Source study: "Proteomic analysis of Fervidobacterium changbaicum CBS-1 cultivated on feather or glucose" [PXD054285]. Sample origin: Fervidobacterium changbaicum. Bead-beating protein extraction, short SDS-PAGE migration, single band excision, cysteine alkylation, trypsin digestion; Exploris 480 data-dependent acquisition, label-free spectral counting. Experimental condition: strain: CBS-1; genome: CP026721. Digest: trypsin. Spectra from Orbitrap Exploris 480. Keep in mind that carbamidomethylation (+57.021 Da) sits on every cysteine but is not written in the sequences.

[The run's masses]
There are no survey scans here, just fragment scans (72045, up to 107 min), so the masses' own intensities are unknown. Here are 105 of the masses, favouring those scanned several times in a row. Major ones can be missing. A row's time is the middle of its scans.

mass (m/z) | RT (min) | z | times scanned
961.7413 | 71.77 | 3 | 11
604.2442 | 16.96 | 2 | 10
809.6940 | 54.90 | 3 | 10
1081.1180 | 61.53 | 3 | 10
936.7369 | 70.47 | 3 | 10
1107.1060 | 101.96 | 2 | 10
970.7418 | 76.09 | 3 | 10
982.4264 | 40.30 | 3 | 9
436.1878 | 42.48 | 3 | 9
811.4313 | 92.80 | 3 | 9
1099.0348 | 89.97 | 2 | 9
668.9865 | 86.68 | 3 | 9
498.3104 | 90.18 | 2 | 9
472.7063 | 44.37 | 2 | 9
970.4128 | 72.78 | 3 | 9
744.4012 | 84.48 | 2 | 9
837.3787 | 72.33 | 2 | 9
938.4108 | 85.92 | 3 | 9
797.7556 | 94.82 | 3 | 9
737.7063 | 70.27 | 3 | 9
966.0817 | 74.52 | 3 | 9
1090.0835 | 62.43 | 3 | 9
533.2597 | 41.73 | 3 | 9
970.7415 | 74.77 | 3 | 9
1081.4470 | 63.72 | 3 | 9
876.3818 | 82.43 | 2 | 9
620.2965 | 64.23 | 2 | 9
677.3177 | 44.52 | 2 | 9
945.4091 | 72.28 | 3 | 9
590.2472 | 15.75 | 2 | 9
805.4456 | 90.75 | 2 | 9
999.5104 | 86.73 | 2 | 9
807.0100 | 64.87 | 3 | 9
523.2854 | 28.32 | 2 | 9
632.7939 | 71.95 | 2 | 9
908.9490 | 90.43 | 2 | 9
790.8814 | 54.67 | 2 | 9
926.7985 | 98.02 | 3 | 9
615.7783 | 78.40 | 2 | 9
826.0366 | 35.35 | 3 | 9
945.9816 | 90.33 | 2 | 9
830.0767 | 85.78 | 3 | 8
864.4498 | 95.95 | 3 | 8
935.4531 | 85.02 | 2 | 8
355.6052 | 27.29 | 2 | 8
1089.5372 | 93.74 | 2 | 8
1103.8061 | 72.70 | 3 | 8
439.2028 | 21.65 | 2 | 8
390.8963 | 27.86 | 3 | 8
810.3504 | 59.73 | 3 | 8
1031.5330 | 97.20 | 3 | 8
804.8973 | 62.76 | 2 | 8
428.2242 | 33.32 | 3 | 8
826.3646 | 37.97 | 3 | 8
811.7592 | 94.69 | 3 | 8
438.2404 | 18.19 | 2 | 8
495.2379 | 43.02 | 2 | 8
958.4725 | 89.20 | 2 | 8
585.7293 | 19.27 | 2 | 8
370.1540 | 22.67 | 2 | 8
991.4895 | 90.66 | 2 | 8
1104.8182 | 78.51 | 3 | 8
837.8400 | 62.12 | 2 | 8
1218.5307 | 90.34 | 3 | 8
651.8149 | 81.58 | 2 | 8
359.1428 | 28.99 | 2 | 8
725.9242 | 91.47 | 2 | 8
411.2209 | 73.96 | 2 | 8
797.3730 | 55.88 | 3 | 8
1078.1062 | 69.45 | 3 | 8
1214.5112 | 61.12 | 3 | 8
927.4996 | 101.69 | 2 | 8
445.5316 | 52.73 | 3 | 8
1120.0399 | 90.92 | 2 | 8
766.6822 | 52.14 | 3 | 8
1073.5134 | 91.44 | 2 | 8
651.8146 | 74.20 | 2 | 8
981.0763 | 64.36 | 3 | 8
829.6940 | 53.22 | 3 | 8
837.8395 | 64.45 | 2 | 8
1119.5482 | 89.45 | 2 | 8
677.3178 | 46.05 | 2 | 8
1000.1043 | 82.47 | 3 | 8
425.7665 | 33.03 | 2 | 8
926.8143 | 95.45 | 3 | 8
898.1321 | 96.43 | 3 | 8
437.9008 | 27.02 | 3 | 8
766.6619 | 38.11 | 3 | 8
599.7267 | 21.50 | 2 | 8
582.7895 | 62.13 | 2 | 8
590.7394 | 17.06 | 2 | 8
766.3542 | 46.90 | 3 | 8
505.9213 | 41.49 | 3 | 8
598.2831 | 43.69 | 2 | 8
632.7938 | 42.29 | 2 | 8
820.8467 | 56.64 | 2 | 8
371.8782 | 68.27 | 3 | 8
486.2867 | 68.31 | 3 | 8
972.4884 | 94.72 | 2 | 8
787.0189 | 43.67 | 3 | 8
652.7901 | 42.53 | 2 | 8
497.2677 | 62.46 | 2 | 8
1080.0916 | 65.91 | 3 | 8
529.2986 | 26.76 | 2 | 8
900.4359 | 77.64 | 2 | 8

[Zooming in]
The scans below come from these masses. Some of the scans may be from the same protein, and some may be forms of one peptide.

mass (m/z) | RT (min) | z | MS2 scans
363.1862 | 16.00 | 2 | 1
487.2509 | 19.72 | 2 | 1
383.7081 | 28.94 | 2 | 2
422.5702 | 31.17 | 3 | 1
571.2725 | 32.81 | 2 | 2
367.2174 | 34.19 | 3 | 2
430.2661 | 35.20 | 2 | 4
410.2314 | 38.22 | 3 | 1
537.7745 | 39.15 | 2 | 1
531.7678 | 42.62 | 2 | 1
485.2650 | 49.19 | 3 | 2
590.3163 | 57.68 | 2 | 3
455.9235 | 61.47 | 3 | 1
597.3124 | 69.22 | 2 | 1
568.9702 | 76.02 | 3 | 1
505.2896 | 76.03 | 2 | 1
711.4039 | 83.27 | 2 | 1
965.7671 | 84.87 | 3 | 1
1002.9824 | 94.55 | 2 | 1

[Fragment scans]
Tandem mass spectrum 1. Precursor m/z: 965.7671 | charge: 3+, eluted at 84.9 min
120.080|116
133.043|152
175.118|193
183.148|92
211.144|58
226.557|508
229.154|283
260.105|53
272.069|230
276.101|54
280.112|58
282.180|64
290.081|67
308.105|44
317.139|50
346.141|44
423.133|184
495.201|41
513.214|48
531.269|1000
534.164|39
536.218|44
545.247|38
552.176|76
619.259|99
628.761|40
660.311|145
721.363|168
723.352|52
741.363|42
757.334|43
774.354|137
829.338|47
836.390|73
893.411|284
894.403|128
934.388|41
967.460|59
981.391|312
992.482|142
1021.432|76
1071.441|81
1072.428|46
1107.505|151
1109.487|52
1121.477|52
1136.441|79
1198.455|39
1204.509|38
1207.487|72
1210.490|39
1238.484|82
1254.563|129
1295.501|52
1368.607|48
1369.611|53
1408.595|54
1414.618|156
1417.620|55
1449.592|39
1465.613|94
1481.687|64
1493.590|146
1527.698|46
Ion assignments: y(1) +R (175.118); y(6) (721.363); y(7) +D (836.390); y(8) +G (893.411); y(9) +V (992.482); y(10) +D (1107.505); y(11) +F (1254.563); y(12) +C (1414.618); y(13) +I (1527.698); b(2) +VC (260.105); b(9) (1071.441); b(9)^2+ (536.218); b(12) +PSL (1368.607); b(13) +I (1481.687); y(10)-H2O^2+ (545.247); b(11)-NH3 (1238.484); b(11)-H2O^2+ (619.259); b(18)-H2O^2+ (1021.432); internal CFD (423.133); imm F (120.080); imm C(cam) (133.043); b(12) isotope (1369.611)
Call: VCQCALSHDPSLICFDVGDGFNVER [probable]
From: Bifunctional NAD(P)H-hydrate repair enzyme (nnrE, A0AAE5XAK4)

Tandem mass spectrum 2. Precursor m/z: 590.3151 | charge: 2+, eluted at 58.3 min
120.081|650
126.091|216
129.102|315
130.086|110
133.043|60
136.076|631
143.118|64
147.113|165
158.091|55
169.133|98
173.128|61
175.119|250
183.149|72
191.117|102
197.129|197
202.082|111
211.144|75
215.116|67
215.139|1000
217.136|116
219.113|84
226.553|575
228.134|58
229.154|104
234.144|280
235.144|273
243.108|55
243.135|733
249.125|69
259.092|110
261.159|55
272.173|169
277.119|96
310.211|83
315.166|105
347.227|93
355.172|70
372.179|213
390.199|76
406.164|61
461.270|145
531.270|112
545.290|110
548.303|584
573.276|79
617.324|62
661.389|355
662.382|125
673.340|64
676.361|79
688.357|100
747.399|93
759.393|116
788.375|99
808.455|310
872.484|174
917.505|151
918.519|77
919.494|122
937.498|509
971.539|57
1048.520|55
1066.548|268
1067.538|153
Ion assignments: y(1) +K (147.113); y(2) +S (234.144); y(3) +I (347.227); y(4) +N (461.270); y(5) +S (548.303); y(6) +I (661.389); y(7) +F (808.455); y(8) +E (937.498); y(9) +E (1066.548); b(2) +IE (243.135); b(3) +E (372.179); y(1)-H2O (129.102); y(1)-NH3 (130.086); y(5)-NH3 (531.270); y(8)-H2O (919.494); y(9)-H2O (1048.520); a(2) (215.139); internal SN (202.082); internal NI (228.134); internal EF-CO (249.125); internal EE (259.092); internal FI (261.159); internal EF (277.119); internal ISN (315.166); internal EEF (406.164); imm F (120.081)
Call: IEEFISNISK [confident]
From: Bifunctional NAD(P)H-hydrate repair enzyme (nnrE, A0AAE5XAK4)

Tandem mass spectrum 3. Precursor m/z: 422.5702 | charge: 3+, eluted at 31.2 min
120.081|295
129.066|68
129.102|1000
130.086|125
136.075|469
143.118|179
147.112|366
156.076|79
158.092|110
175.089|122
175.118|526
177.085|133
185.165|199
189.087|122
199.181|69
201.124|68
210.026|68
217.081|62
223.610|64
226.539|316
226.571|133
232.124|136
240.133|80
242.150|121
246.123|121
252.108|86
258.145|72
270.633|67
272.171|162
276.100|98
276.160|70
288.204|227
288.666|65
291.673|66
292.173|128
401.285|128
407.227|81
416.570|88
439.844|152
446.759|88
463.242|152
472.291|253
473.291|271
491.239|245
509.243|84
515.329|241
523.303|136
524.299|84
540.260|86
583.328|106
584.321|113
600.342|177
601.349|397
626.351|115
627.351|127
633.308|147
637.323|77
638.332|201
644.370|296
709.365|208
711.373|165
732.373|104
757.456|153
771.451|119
Ion assignments: y(1) +R (175.118); y(2) +L (288.204); y(3) +L (401.285); y(4) +N (515.329); y(5) +E (644.370); y(6) +L (757.456); b(2) +EK (258.145); b(4) +NH (509.243); y(1)-NH3 (158.092); y(5)-NH3 (627.351); b(2)-H2O (240.133); b(4)-H2O (491.239); b(4)-H2O^2+ (246.123); p-H2O^3+ (416.570)
Call: EKNHLENLLR [confident]
From: Cell division protein ZapB (CBS1_04865, A0ABX5QRS9)

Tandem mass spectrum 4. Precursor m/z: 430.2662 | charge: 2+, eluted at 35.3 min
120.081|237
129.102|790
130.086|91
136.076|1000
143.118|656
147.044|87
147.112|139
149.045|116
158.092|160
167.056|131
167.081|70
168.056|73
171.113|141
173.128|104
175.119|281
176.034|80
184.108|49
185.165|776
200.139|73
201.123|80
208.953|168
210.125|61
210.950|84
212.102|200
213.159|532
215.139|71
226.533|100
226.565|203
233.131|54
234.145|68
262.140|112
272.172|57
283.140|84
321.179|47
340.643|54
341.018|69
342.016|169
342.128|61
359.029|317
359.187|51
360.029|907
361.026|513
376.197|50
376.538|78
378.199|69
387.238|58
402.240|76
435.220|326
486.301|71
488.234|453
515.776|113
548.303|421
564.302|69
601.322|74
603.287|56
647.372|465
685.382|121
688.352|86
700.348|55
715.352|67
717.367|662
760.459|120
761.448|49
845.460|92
Ion assignments: y(1) +K (147.112); y(2) +S (234.145); y(3) +S (321.179); y(4) +G (378.199); y(5) +G (435.220); y(6) +L (548.303); y(7) +V (647.372); y(8) +L (760.459); b(2) +VL (213.159); y(1)-H2O (129.102); y(1)-NH3 (130.086); a(2) (185.165)
Call: VLVLGGSSK [confident]
From: Bifunctional NAD(P)H-hydrate repair enzyme (nnrE, A0AAE5XAK4)

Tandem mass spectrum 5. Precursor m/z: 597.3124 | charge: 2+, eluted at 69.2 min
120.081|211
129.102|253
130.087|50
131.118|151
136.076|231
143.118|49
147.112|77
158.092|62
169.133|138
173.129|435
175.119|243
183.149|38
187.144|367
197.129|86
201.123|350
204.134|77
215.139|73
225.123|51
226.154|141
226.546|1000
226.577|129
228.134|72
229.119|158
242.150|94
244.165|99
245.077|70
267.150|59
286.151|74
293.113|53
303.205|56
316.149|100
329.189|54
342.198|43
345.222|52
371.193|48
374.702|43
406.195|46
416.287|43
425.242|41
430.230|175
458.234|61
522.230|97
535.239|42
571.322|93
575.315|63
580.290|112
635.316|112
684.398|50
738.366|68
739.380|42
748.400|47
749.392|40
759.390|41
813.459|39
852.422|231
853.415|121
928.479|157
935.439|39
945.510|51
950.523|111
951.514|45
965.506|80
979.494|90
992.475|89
Ion assignments: y(1) +R (175.119); y(3) +AV (345.222); y(5) +TE (575.315); y(7) +NY (852.422); y(8) +L (965.506); b(2) +DL (229.119); b(3) +L (342.198); y(1)-NH3 (158.092); a(2) (201.123); imm Y (136.076)
Call: DLLNYTEAVR [confident]
From: Bifunctional NAD(P)H-hydrate repair enzyme (nnrE, A0AAE5XAK4)
Likely co-fragmented peptide: LQEIYELVGK [z=2] - y(1) (147.112); y(2) (204.134); b(2) (242.150); y(3) (303.205); b(3) (371.193); y(4) (416.287); y(8) (950.523)

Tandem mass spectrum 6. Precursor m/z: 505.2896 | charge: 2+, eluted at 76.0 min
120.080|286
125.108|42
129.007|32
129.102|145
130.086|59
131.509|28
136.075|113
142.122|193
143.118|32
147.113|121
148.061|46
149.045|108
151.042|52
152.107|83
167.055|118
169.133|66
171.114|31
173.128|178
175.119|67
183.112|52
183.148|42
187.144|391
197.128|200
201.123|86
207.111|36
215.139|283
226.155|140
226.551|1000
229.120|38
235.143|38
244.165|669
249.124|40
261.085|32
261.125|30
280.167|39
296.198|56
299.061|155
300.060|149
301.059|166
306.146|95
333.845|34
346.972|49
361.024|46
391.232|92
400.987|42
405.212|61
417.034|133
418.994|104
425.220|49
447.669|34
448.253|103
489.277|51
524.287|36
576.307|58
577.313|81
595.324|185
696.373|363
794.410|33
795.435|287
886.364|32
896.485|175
Ion assignments: y(1) +K (147.113); y(2) +P (244.165); y(3) +F (391.232); y(4) +G (448.253); y(5) +F (595.324); y(6) +T (696.373); y(7) +V (795.435); y(8) +T (896.485); b(2) +LT (215.139); y(1)-H2O (129.102); y(1)-NH3 (130.086); y(2)-H2O (226.155); b(2)-H2O (197.128); b(3)-H2O (296.198); a(2) (187.144); internal TV-CO (173.128); internal TV-H2O (183.112); internal TV (201.123); internal TF (249.124); internal TFG (306.146); internal VTFG (405.212); imm F (120.080)
Call: LTVTFGFPK [confident]
From: Bifunctional NAD(P)H-hydrate repair enzyme (nnrE, A0AAE5XAK4)

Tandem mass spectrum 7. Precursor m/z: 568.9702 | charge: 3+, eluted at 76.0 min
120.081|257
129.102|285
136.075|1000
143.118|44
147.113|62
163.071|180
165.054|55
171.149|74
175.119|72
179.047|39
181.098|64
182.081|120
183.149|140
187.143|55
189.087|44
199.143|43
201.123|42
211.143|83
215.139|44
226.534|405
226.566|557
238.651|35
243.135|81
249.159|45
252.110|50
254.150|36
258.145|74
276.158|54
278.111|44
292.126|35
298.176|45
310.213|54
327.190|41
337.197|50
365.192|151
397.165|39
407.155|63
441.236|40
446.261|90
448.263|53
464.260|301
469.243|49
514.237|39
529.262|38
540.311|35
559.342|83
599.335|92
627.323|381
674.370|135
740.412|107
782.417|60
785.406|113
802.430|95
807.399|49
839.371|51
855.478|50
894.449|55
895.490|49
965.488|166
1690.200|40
Ion assignments: y(1) +K (147.113); y(2) +E (276.158); y(4) +GL (446.261); y(5) +L (559.342); y(6) +D (674.370); y(7) +Q (802.430); y(8) +Y (965.488); b(3) +HGG (252.110); b(4) +I (365.192); b(5) +V (464.260); b(6) +Y (627.323); b(7) +I (740.412); y(1)-H2O (129.102); y(2)-H2O (258.145); y(7)-NH3 (785.406); a(4) (337.197); internal LE-CO (215.139); internal LE (243.135); internal YQ (292.126); internal YQD (407.155); imm Y (136.075)
Call: HGGIVYIYQDLGLEK [confident]
From: Bifunctional NAD(P)H-hydrate repair enzyme (nnrE, A0AAE5XAK4)

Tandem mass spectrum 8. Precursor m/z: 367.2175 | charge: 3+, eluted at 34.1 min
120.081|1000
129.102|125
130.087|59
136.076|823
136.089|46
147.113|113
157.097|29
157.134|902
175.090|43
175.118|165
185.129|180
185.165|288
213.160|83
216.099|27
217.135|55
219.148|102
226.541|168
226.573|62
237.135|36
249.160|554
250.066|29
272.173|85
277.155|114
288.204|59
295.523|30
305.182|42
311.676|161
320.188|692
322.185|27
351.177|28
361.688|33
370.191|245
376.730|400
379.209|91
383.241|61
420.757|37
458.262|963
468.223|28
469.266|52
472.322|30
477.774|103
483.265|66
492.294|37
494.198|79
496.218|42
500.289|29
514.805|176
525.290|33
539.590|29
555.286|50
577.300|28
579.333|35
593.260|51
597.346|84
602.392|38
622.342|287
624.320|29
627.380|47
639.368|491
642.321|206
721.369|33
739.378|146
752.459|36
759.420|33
Ion assignments: y(1) +R (175.118); y(2) +P (272.173); y(5) +PNR (639.368); y(5)^2+ (320.188); y(6) +L (752.459); y(6)^2+ (376.730); y(7)^2+ +Y (458.262); y(8)^2+ +L (514.805); b(2) +AL (185.129); y(4)-NH3 (525.290); y(5)-NH3 (622.342); y(5)-NH3^2+ (311.676); a(2) (157.134); internal LY-CO (249.160); internal LY (277.155); imm Y (136.076)
Call: ALYLPNRPR [confident]
From: Bifunctional NAD(P)H-hydrate repair enzyme (nnrE, A0AAE5XAK4)

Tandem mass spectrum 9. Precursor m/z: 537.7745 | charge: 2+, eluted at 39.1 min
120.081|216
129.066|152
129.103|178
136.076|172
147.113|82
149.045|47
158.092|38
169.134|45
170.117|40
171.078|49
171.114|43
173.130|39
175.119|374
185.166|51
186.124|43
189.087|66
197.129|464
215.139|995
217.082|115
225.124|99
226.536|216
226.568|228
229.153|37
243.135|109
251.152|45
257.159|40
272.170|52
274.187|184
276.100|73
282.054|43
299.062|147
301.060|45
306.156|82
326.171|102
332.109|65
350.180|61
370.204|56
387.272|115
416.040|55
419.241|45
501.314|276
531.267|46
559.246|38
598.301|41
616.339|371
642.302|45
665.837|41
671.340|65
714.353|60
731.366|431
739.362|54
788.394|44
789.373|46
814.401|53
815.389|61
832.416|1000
Ion assignments: y(1) +R (175.119); y(2) +V (274.187); y(3) +L (387.272); y(4) +N (501.314); y(5) +D (616.339); y(6) +D (731.366); y(7) +T (832.416); b(2) +EI (243.135); y(1)-NH3 (158.092); y(2)-NH3 (257.159); y(7)-H2O (814.401); y(7)-NH3 (815.389); b(2)-H2O (225.124); b(3)-H2O (326.171); a(2) (215.139); internal TD-CO (189.087); internal TD (217.082); internal TDD (332.109)
Call: EITDDNLVR [confident]
From: Bifunctional NAD(P)H-hydrate repair enzyme (nnrE, A0AAE5XAK4)

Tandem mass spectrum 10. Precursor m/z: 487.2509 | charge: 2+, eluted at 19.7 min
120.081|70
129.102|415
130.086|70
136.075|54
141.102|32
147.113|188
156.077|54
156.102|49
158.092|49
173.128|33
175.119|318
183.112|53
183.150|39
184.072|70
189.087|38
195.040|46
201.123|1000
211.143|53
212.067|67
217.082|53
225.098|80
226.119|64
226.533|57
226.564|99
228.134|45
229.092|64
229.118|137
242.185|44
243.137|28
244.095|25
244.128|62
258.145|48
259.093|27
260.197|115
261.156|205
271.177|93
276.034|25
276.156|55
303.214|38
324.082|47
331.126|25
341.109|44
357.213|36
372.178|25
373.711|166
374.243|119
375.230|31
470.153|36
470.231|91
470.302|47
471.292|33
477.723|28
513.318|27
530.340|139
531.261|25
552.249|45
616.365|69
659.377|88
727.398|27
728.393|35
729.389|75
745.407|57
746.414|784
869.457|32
Ion assignments: y(1) +K (147.113); y(2) +N (261.156); y(3) +I (374.243); y(5) +EI (616.365); y(6) +E (745.407); b(2) +NN (229.092); y(1)-H2O (129.102); y(1)-NH3 (130.086); y(2)-NH3 (244.128); y(3)-NH3 (357.213); y(6)-H2O (727.398); b(2)-NH3 (212.067); b(3)-NH3 (341.109); b(4)-NH3 (470.153)
Call: NNEEIINK [confident]
From: Cell division protein ZapB (CBS1_04865, A0ABX5QRS9)

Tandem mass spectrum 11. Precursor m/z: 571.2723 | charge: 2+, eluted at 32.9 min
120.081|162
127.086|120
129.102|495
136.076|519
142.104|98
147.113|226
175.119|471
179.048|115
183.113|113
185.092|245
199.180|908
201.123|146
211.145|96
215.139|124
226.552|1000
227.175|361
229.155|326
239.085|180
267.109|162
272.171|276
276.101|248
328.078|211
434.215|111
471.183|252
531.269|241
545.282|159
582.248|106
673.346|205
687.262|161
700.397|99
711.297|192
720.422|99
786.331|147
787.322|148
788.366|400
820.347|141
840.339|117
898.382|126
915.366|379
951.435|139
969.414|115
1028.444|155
Ion assignments: y(4) (471.183); y(6) +SE (687.262); y(7) +V (786.331); y(8) +E (915.366); y(9) +L (1028.444); b(2) +IL (227.175); a(2) (199.180)
Call: ILEVSEHEEG [probable]
From: Cell division protein ZapB (CBS1_04865, A0ABX5QRS9)

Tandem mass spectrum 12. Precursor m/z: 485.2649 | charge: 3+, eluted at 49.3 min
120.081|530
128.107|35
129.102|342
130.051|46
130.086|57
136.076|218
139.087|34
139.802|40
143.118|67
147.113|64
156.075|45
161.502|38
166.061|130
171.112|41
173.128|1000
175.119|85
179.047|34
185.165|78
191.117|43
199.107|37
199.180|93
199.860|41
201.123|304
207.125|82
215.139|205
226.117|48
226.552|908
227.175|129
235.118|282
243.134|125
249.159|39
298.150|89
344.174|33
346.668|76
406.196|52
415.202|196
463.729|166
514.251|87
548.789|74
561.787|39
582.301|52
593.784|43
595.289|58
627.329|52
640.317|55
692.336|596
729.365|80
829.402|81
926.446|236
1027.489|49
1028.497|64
Ion assignments: y(1) +R (175.119); y(5) (595.289); y(5)^2+ (298.150); y(6) +P (692.336); y(6)^2+ (346.668); y(7) +H (829.402); y(7)^2+ (415.202); y(8) +P (926.446); y(8)^2+ (463.729); y(9) +T (1027.489); y(9)^2+ (514.251); y(11)^2+ +IL (627.329); b(2) +TV (201.123); y(7)-H2O^2+ (406.196); y(10)-H2O^2+ (561.787); a(2) (173.128); internal TP-CO (171.112); internal TP (199.107); internal IL-CO (199.180); internal PH-CO (207.125); internal LT (215.139); internal IL (227.175); internal PH (235.118); imm F (120.081)
Call: TVILTPHPGEFSR [confident]
From: Bifunctional NAD(P)H-hydrate repair enzyme (nnrE, A0AAE5XAK4)

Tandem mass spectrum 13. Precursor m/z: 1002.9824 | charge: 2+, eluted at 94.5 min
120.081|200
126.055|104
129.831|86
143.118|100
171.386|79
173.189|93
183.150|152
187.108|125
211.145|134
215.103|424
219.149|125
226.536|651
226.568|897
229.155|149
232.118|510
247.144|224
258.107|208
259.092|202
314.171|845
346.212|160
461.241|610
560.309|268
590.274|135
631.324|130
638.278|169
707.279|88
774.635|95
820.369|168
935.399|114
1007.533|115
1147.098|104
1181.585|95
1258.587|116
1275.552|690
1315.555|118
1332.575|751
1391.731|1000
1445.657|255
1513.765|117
Ion assignments: y(5) (590.274); y(7) +TE (820.369); y(8) +D (935.399); y(11) +PGW (1275.552); y(11)^2+ (638.278); y(12) +G (1332.575); y(13) +L (1445.657); b(2) +DV (215.103); b(3) +V (314.171); b(4) +F (461.241); b(5) +V (560.309); y(12)-NH3 (1315.555); a(2) (187.108); internal VF-CO (219.149); internal VF (247.144); internal EE (259.092); internal VVF (346.212); imm F (120.081)
Call: DVVFVLGPGWDTENAEEK [confident]
From: Bifunctional NAD(P)H-hydrate repair enzyme (nnrE, A0AAE5XAK4)

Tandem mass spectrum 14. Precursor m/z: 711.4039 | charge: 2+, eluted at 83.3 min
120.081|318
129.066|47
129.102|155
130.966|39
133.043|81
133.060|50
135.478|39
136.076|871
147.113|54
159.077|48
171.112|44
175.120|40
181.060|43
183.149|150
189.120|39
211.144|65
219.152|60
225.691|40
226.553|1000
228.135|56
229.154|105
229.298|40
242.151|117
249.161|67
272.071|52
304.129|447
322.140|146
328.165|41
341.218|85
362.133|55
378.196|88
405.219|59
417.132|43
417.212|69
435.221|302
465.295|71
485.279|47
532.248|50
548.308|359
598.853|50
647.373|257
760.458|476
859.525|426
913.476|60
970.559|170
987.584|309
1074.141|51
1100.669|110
Compared with scan 4, the neutral mass is about 562.28 Da heavier. Shared peaks include scan 4's y(1), y(4), y(6), y(7) and y(8).
Ion assignments: y(1) +K (147.113); y(4) +GSS (378.196); y(6) +LG (548.308); y(7) +V (647.373); y(8) +L (760.458); y(9) +V (859.525); y(11) +LQ (1100.669); b(2) +GT (159.077); b(3) +Y (322.140); b(4) +L (435.221); b(9) (987.584); y(1)-H2O (129.102); b(3)-H2O (304.129); b(4)-H2O (417.212); b(9)-NH3 (970.559); internal LG (171.112); internal QV (228.135); internal LQ (242.151); internal LQV (341.218); imm Y (136.076)
Call: GTYLQVLVLGGSSK [confident]
From: Bifunctional NAD(P)H-hydrate repair enzyme (nnrE, A0AAE5XAK4)

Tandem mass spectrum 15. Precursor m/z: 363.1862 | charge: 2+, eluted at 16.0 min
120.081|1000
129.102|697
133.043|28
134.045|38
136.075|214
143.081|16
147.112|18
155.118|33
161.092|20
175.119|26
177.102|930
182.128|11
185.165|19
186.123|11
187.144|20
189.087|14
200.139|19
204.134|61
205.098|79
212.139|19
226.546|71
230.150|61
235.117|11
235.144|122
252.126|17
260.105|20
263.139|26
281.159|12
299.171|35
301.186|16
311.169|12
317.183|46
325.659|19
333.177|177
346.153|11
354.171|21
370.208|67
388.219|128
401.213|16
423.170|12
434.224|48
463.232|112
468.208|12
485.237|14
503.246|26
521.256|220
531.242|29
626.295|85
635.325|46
Ion assignments: nothing assigned
Call: no reliable match

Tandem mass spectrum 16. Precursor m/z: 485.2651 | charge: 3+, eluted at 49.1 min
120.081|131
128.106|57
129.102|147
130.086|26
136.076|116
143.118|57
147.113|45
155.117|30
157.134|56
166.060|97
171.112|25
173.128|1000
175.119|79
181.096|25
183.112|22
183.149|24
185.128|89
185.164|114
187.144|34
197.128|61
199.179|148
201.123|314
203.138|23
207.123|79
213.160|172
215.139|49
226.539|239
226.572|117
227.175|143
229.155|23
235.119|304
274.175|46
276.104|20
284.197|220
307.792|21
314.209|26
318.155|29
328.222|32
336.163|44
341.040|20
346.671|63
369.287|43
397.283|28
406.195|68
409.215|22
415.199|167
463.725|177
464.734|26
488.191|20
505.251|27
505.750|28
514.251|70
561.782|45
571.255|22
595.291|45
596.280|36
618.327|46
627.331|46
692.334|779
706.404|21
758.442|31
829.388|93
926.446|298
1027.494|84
The same precursor as scan 12 and at about the same time. The peaks in common include scan 12's y(6)^2+, y(7), y(7)^2+, y(8), y(8)^2+, y(9), y(9)^2+ and y(11)^2+.
Ion assignments: y(1) +R (175.119); y(3) +FS (409.215); y(6) +PGE (692.334); y(6)^2+ (346.671); y(7) +H (829.388); y(7)^2+ (415.199); y(8) +P (926.446); y(8)^2+ (463.725); y(9) +T (1027.494); y(9)^2+ (514.251); y(11)^2+ +IL (627.331); b(2) +TV (201.123); b(3) +I (314.209); y(7)-H2O^2+ (406.195); y(9)-H2O^2+ (505.251); y(10)-H2O^2+ (561.782); y(11)-H2O^2+ (618.327); b(2)-H2O (183.112); a(2) (173.128); internal VI-CO (185.164); internal LT-CO (187.144); internal LT-H2O (197.128); internal IL-CO (199.179); internal PH-CO (207.123); internal VI (213.160); internal LT (215.139); internal IL (227.175); internal PH (235.119); internal TPH-H2O (318.155); internal ILT (328.222); internal TPH (336.163); imm F (120.081); y(9)-H2O^2+ isotope (505.750)
Call: TVILTPHPGEFSR [confident]
From: Bifunctional NAD(P)H-hydrate repair enzyme (nnrE, A0AAE5XAK4)

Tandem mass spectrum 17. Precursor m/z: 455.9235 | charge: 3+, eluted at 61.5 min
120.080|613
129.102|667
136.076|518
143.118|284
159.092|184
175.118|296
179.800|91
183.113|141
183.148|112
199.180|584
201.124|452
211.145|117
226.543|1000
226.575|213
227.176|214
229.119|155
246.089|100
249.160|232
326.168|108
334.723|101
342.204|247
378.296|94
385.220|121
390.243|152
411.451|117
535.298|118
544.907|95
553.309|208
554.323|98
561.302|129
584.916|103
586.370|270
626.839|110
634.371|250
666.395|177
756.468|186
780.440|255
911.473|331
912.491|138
Ion assignments: y(1) +R (175.118); y(3) +SK (390.243); y(4) +Y (553.309); y(5) +L (666.395); y(6) +N (780.440); y(7) +M (911.473); y(10)^2+ +IEV (626.839); b(2) +LI (227.176); y(4)-H2O (535.298); a(2) (199.180); internal IEV (342.204); imm Y (136.076)
Call: LIEVMNLYSKR [confident]
From: Bifunctional NAD(P)H-hydrate repair enzyme (nnrE, A0AAE5XAK4)

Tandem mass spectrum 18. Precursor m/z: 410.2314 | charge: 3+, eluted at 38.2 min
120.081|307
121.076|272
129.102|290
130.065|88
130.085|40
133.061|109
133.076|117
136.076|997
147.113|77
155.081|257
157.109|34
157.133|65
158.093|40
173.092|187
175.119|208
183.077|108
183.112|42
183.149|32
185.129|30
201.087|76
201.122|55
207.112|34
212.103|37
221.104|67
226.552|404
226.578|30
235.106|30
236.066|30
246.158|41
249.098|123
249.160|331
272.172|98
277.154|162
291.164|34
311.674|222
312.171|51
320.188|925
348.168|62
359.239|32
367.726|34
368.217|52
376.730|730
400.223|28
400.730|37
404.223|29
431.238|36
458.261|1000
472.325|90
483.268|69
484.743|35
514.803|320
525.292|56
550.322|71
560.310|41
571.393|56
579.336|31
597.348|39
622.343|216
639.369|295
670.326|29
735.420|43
Compared with scan 8, this peptide measures about 129.04 Da heavier. The peaks in common include that scan's y(1), y(2), y(5), y(5)^2+, y(6)^2+, y(7)^2+ and y(8)^2+.
Ion assignments: y(1) +R (175.119); y(2) +P (272.172); y(5) +PNR (639.369); y(5)^2+ (320.188); y(6)^2+ +L (376.730); y(7)^2+ +Y (458.261); y(8)^2+ +L (514.803); y(9)^2+ +A (550.322); b(2) +EA (201.087); y(1)-H2O (157.109); y(1)-NH3 (158.093); y(4)-NH3 (525.292); y(5)-NH3 (622.343); y(5)-NH3^2+ (311.674); y(6)-NH3 (735.420); y(6)-NH3^2+ (368.217); b(2)-H2O (183.077); a(2) (173.092); p-H2O^3+ (404.223); internal AL-CO (157.133); internal AL (185.129); internal PN (212.103); internal LY-CO (249.160); internal LY (277.154); imm Y (136.076)
Call: EALYLPNRPR [confident]
From: Bifunctional NAD(P)H-hydrate repair enzyme (nnrE, A0AAE5XAK4)

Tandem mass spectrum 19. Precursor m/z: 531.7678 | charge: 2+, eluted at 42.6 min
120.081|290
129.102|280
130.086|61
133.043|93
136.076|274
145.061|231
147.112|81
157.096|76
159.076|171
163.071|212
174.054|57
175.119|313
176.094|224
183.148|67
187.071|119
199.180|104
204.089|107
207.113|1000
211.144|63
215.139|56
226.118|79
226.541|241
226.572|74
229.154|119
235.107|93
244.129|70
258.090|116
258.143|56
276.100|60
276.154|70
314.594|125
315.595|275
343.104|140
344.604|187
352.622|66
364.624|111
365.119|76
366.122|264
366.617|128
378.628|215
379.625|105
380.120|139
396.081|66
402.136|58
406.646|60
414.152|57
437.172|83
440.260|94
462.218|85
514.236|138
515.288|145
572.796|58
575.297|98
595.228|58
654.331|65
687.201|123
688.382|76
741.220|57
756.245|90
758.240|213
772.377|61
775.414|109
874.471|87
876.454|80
Ion assignments: y(1) +K (147.112); y(2) +E (276.154); y(4) +AD (462.218); y(5) +I (575.297); y(6) +I (688.382); y(7) +S (775.414); y(8) +T (876.454); b(2) +DA (187.071); y(1)-H2O (129.102); y(1)-NH3 (130.086); y(2)-H2O (258.143); b(7)-H2O (654.331); a(2) (159.076)
Call: DATSIIADEK [probable]
From: Bifunctional NAD(P)H-hydrate repair enzyme (nnrE, A0AAE5XAK4)

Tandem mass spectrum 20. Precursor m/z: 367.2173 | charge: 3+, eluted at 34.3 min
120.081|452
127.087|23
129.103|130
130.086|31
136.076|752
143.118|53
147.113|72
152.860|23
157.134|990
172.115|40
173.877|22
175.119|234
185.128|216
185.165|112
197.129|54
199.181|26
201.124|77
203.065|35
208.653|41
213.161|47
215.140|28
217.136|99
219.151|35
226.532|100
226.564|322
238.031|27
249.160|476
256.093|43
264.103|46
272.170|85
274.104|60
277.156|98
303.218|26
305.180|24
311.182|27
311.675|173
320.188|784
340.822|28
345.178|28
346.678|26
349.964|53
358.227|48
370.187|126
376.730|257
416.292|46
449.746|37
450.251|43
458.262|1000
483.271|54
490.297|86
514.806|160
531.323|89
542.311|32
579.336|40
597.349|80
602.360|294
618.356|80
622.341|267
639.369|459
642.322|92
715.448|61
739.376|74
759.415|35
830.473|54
The same precursor as scan 8 and at about the same time. Shared peaks include scan 8's b(2), y(1), y(2), y(5), y(5)^2+, y(6)^2+, y(7)^2+ and y(8)^2+.
Ion assignments: y(1) +R (175.119); y(2) +P (272.170); y(4) +NR (542.311); y(5) +P (639.369); y(5)^2+ (320.188); y(6)^2+ +L (376.730); y(7)^2+ +Y (458.262); y(8)^2+ +L (514.806); b(2) +AL (185.128); y(5)-NH3 (622.341); y(5)-NH3^2+ (311.675); y(7)-NH3^2+ (449.746); a(2) (157.134); internal LY-CO (249.160); internal LY (277.156); imm Y (136.076)
Call: ALYLPNRPR [confident]
From: Bifunctional NAD(P)H-hydrate repair enzyme (nnrE, A0AAE5XAK4)

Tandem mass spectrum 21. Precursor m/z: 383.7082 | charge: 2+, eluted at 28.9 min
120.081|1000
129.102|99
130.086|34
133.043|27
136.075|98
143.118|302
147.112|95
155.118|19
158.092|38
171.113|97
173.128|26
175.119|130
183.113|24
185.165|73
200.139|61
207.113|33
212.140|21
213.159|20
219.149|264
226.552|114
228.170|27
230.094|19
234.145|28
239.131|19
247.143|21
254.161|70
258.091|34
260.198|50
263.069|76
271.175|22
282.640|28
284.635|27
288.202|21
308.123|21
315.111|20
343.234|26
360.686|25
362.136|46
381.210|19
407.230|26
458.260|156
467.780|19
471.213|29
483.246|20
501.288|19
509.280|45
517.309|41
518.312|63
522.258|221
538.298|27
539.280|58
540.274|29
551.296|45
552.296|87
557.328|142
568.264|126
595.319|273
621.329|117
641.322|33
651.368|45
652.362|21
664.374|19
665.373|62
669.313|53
Ion assignments: y(1) +K (147.112); y(2) +S (234.145); y(3) +F (381.210); b(2) +VA (171.113); y(1)-H2O (129.102); y(1)-NH3 (130.086); a(2) (143.118); imm F (120.081)
Call: VASQFSK [probable]

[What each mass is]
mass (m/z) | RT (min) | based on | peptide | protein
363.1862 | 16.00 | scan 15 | unknown | -
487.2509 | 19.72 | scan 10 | NNEEIINK | Cell division protein ZapB (A0ABX5QRS9)
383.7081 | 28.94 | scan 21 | VASQFSK | -
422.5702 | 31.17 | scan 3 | EKNHLENLLR | Cell division protein ZapB (A0ABX5QRS9)
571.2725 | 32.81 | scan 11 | ILEVSEHEEG | Cell division protein ZapB (A0ABX5QRS9)
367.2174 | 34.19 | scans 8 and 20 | ALYLPNRPR | nnrE
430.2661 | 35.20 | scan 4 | VLVLGGSSK | nnrE
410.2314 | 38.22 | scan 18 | EALYLPNRPR | nnrE
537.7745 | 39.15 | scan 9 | EITDDNLVR | nnrE
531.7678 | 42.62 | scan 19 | DATSIIADEK | nnrE
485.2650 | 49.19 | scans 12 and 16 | TVILTPHPGEFSR | nnrE
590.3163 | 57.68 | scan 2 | IEEFISNISK | nnrE
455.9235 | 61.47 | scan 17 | LIEVMNLYSKR | nnrE
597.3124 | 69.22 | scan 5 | DLLNYTEAVR | nnrE
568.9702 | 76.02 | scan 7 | HGGIVYIYQDLGLEK | nnrE
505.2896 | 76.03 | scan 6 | LTVTFGFPK | nnrE
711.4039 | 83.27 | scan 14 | GTYLQVLVLGGSSK | nnrE
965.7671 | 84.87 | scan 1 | VCQCALSHDPSLICFDVGDGFNVER | nnrE
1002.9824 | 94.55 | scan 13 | DVVFVLGPGWDTENAEEK | nnrE

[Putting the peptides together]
- Scans 1, 2, 4, 5, 6, 7, 8, 9, 12, 13, 14, 16, 17, 18, 19 and 20: 14 peptides of Bifunctional NAD(P)H-hydrate repair enzyme (nnrE, A0AAE5XAK4). These scans cover residues 70-79, 101-115, 138-157, 183-191, 231-240, 245-258, 286-338, 377-389 and 420-429 of its 508 residues.
- Scans 3, 10 and 11: 3 peptides of Cell division protein ZapB (CBS1_04865, A0ABX5QRS9). These scans cover residues 46-63 and 74-83 of its 83 residues.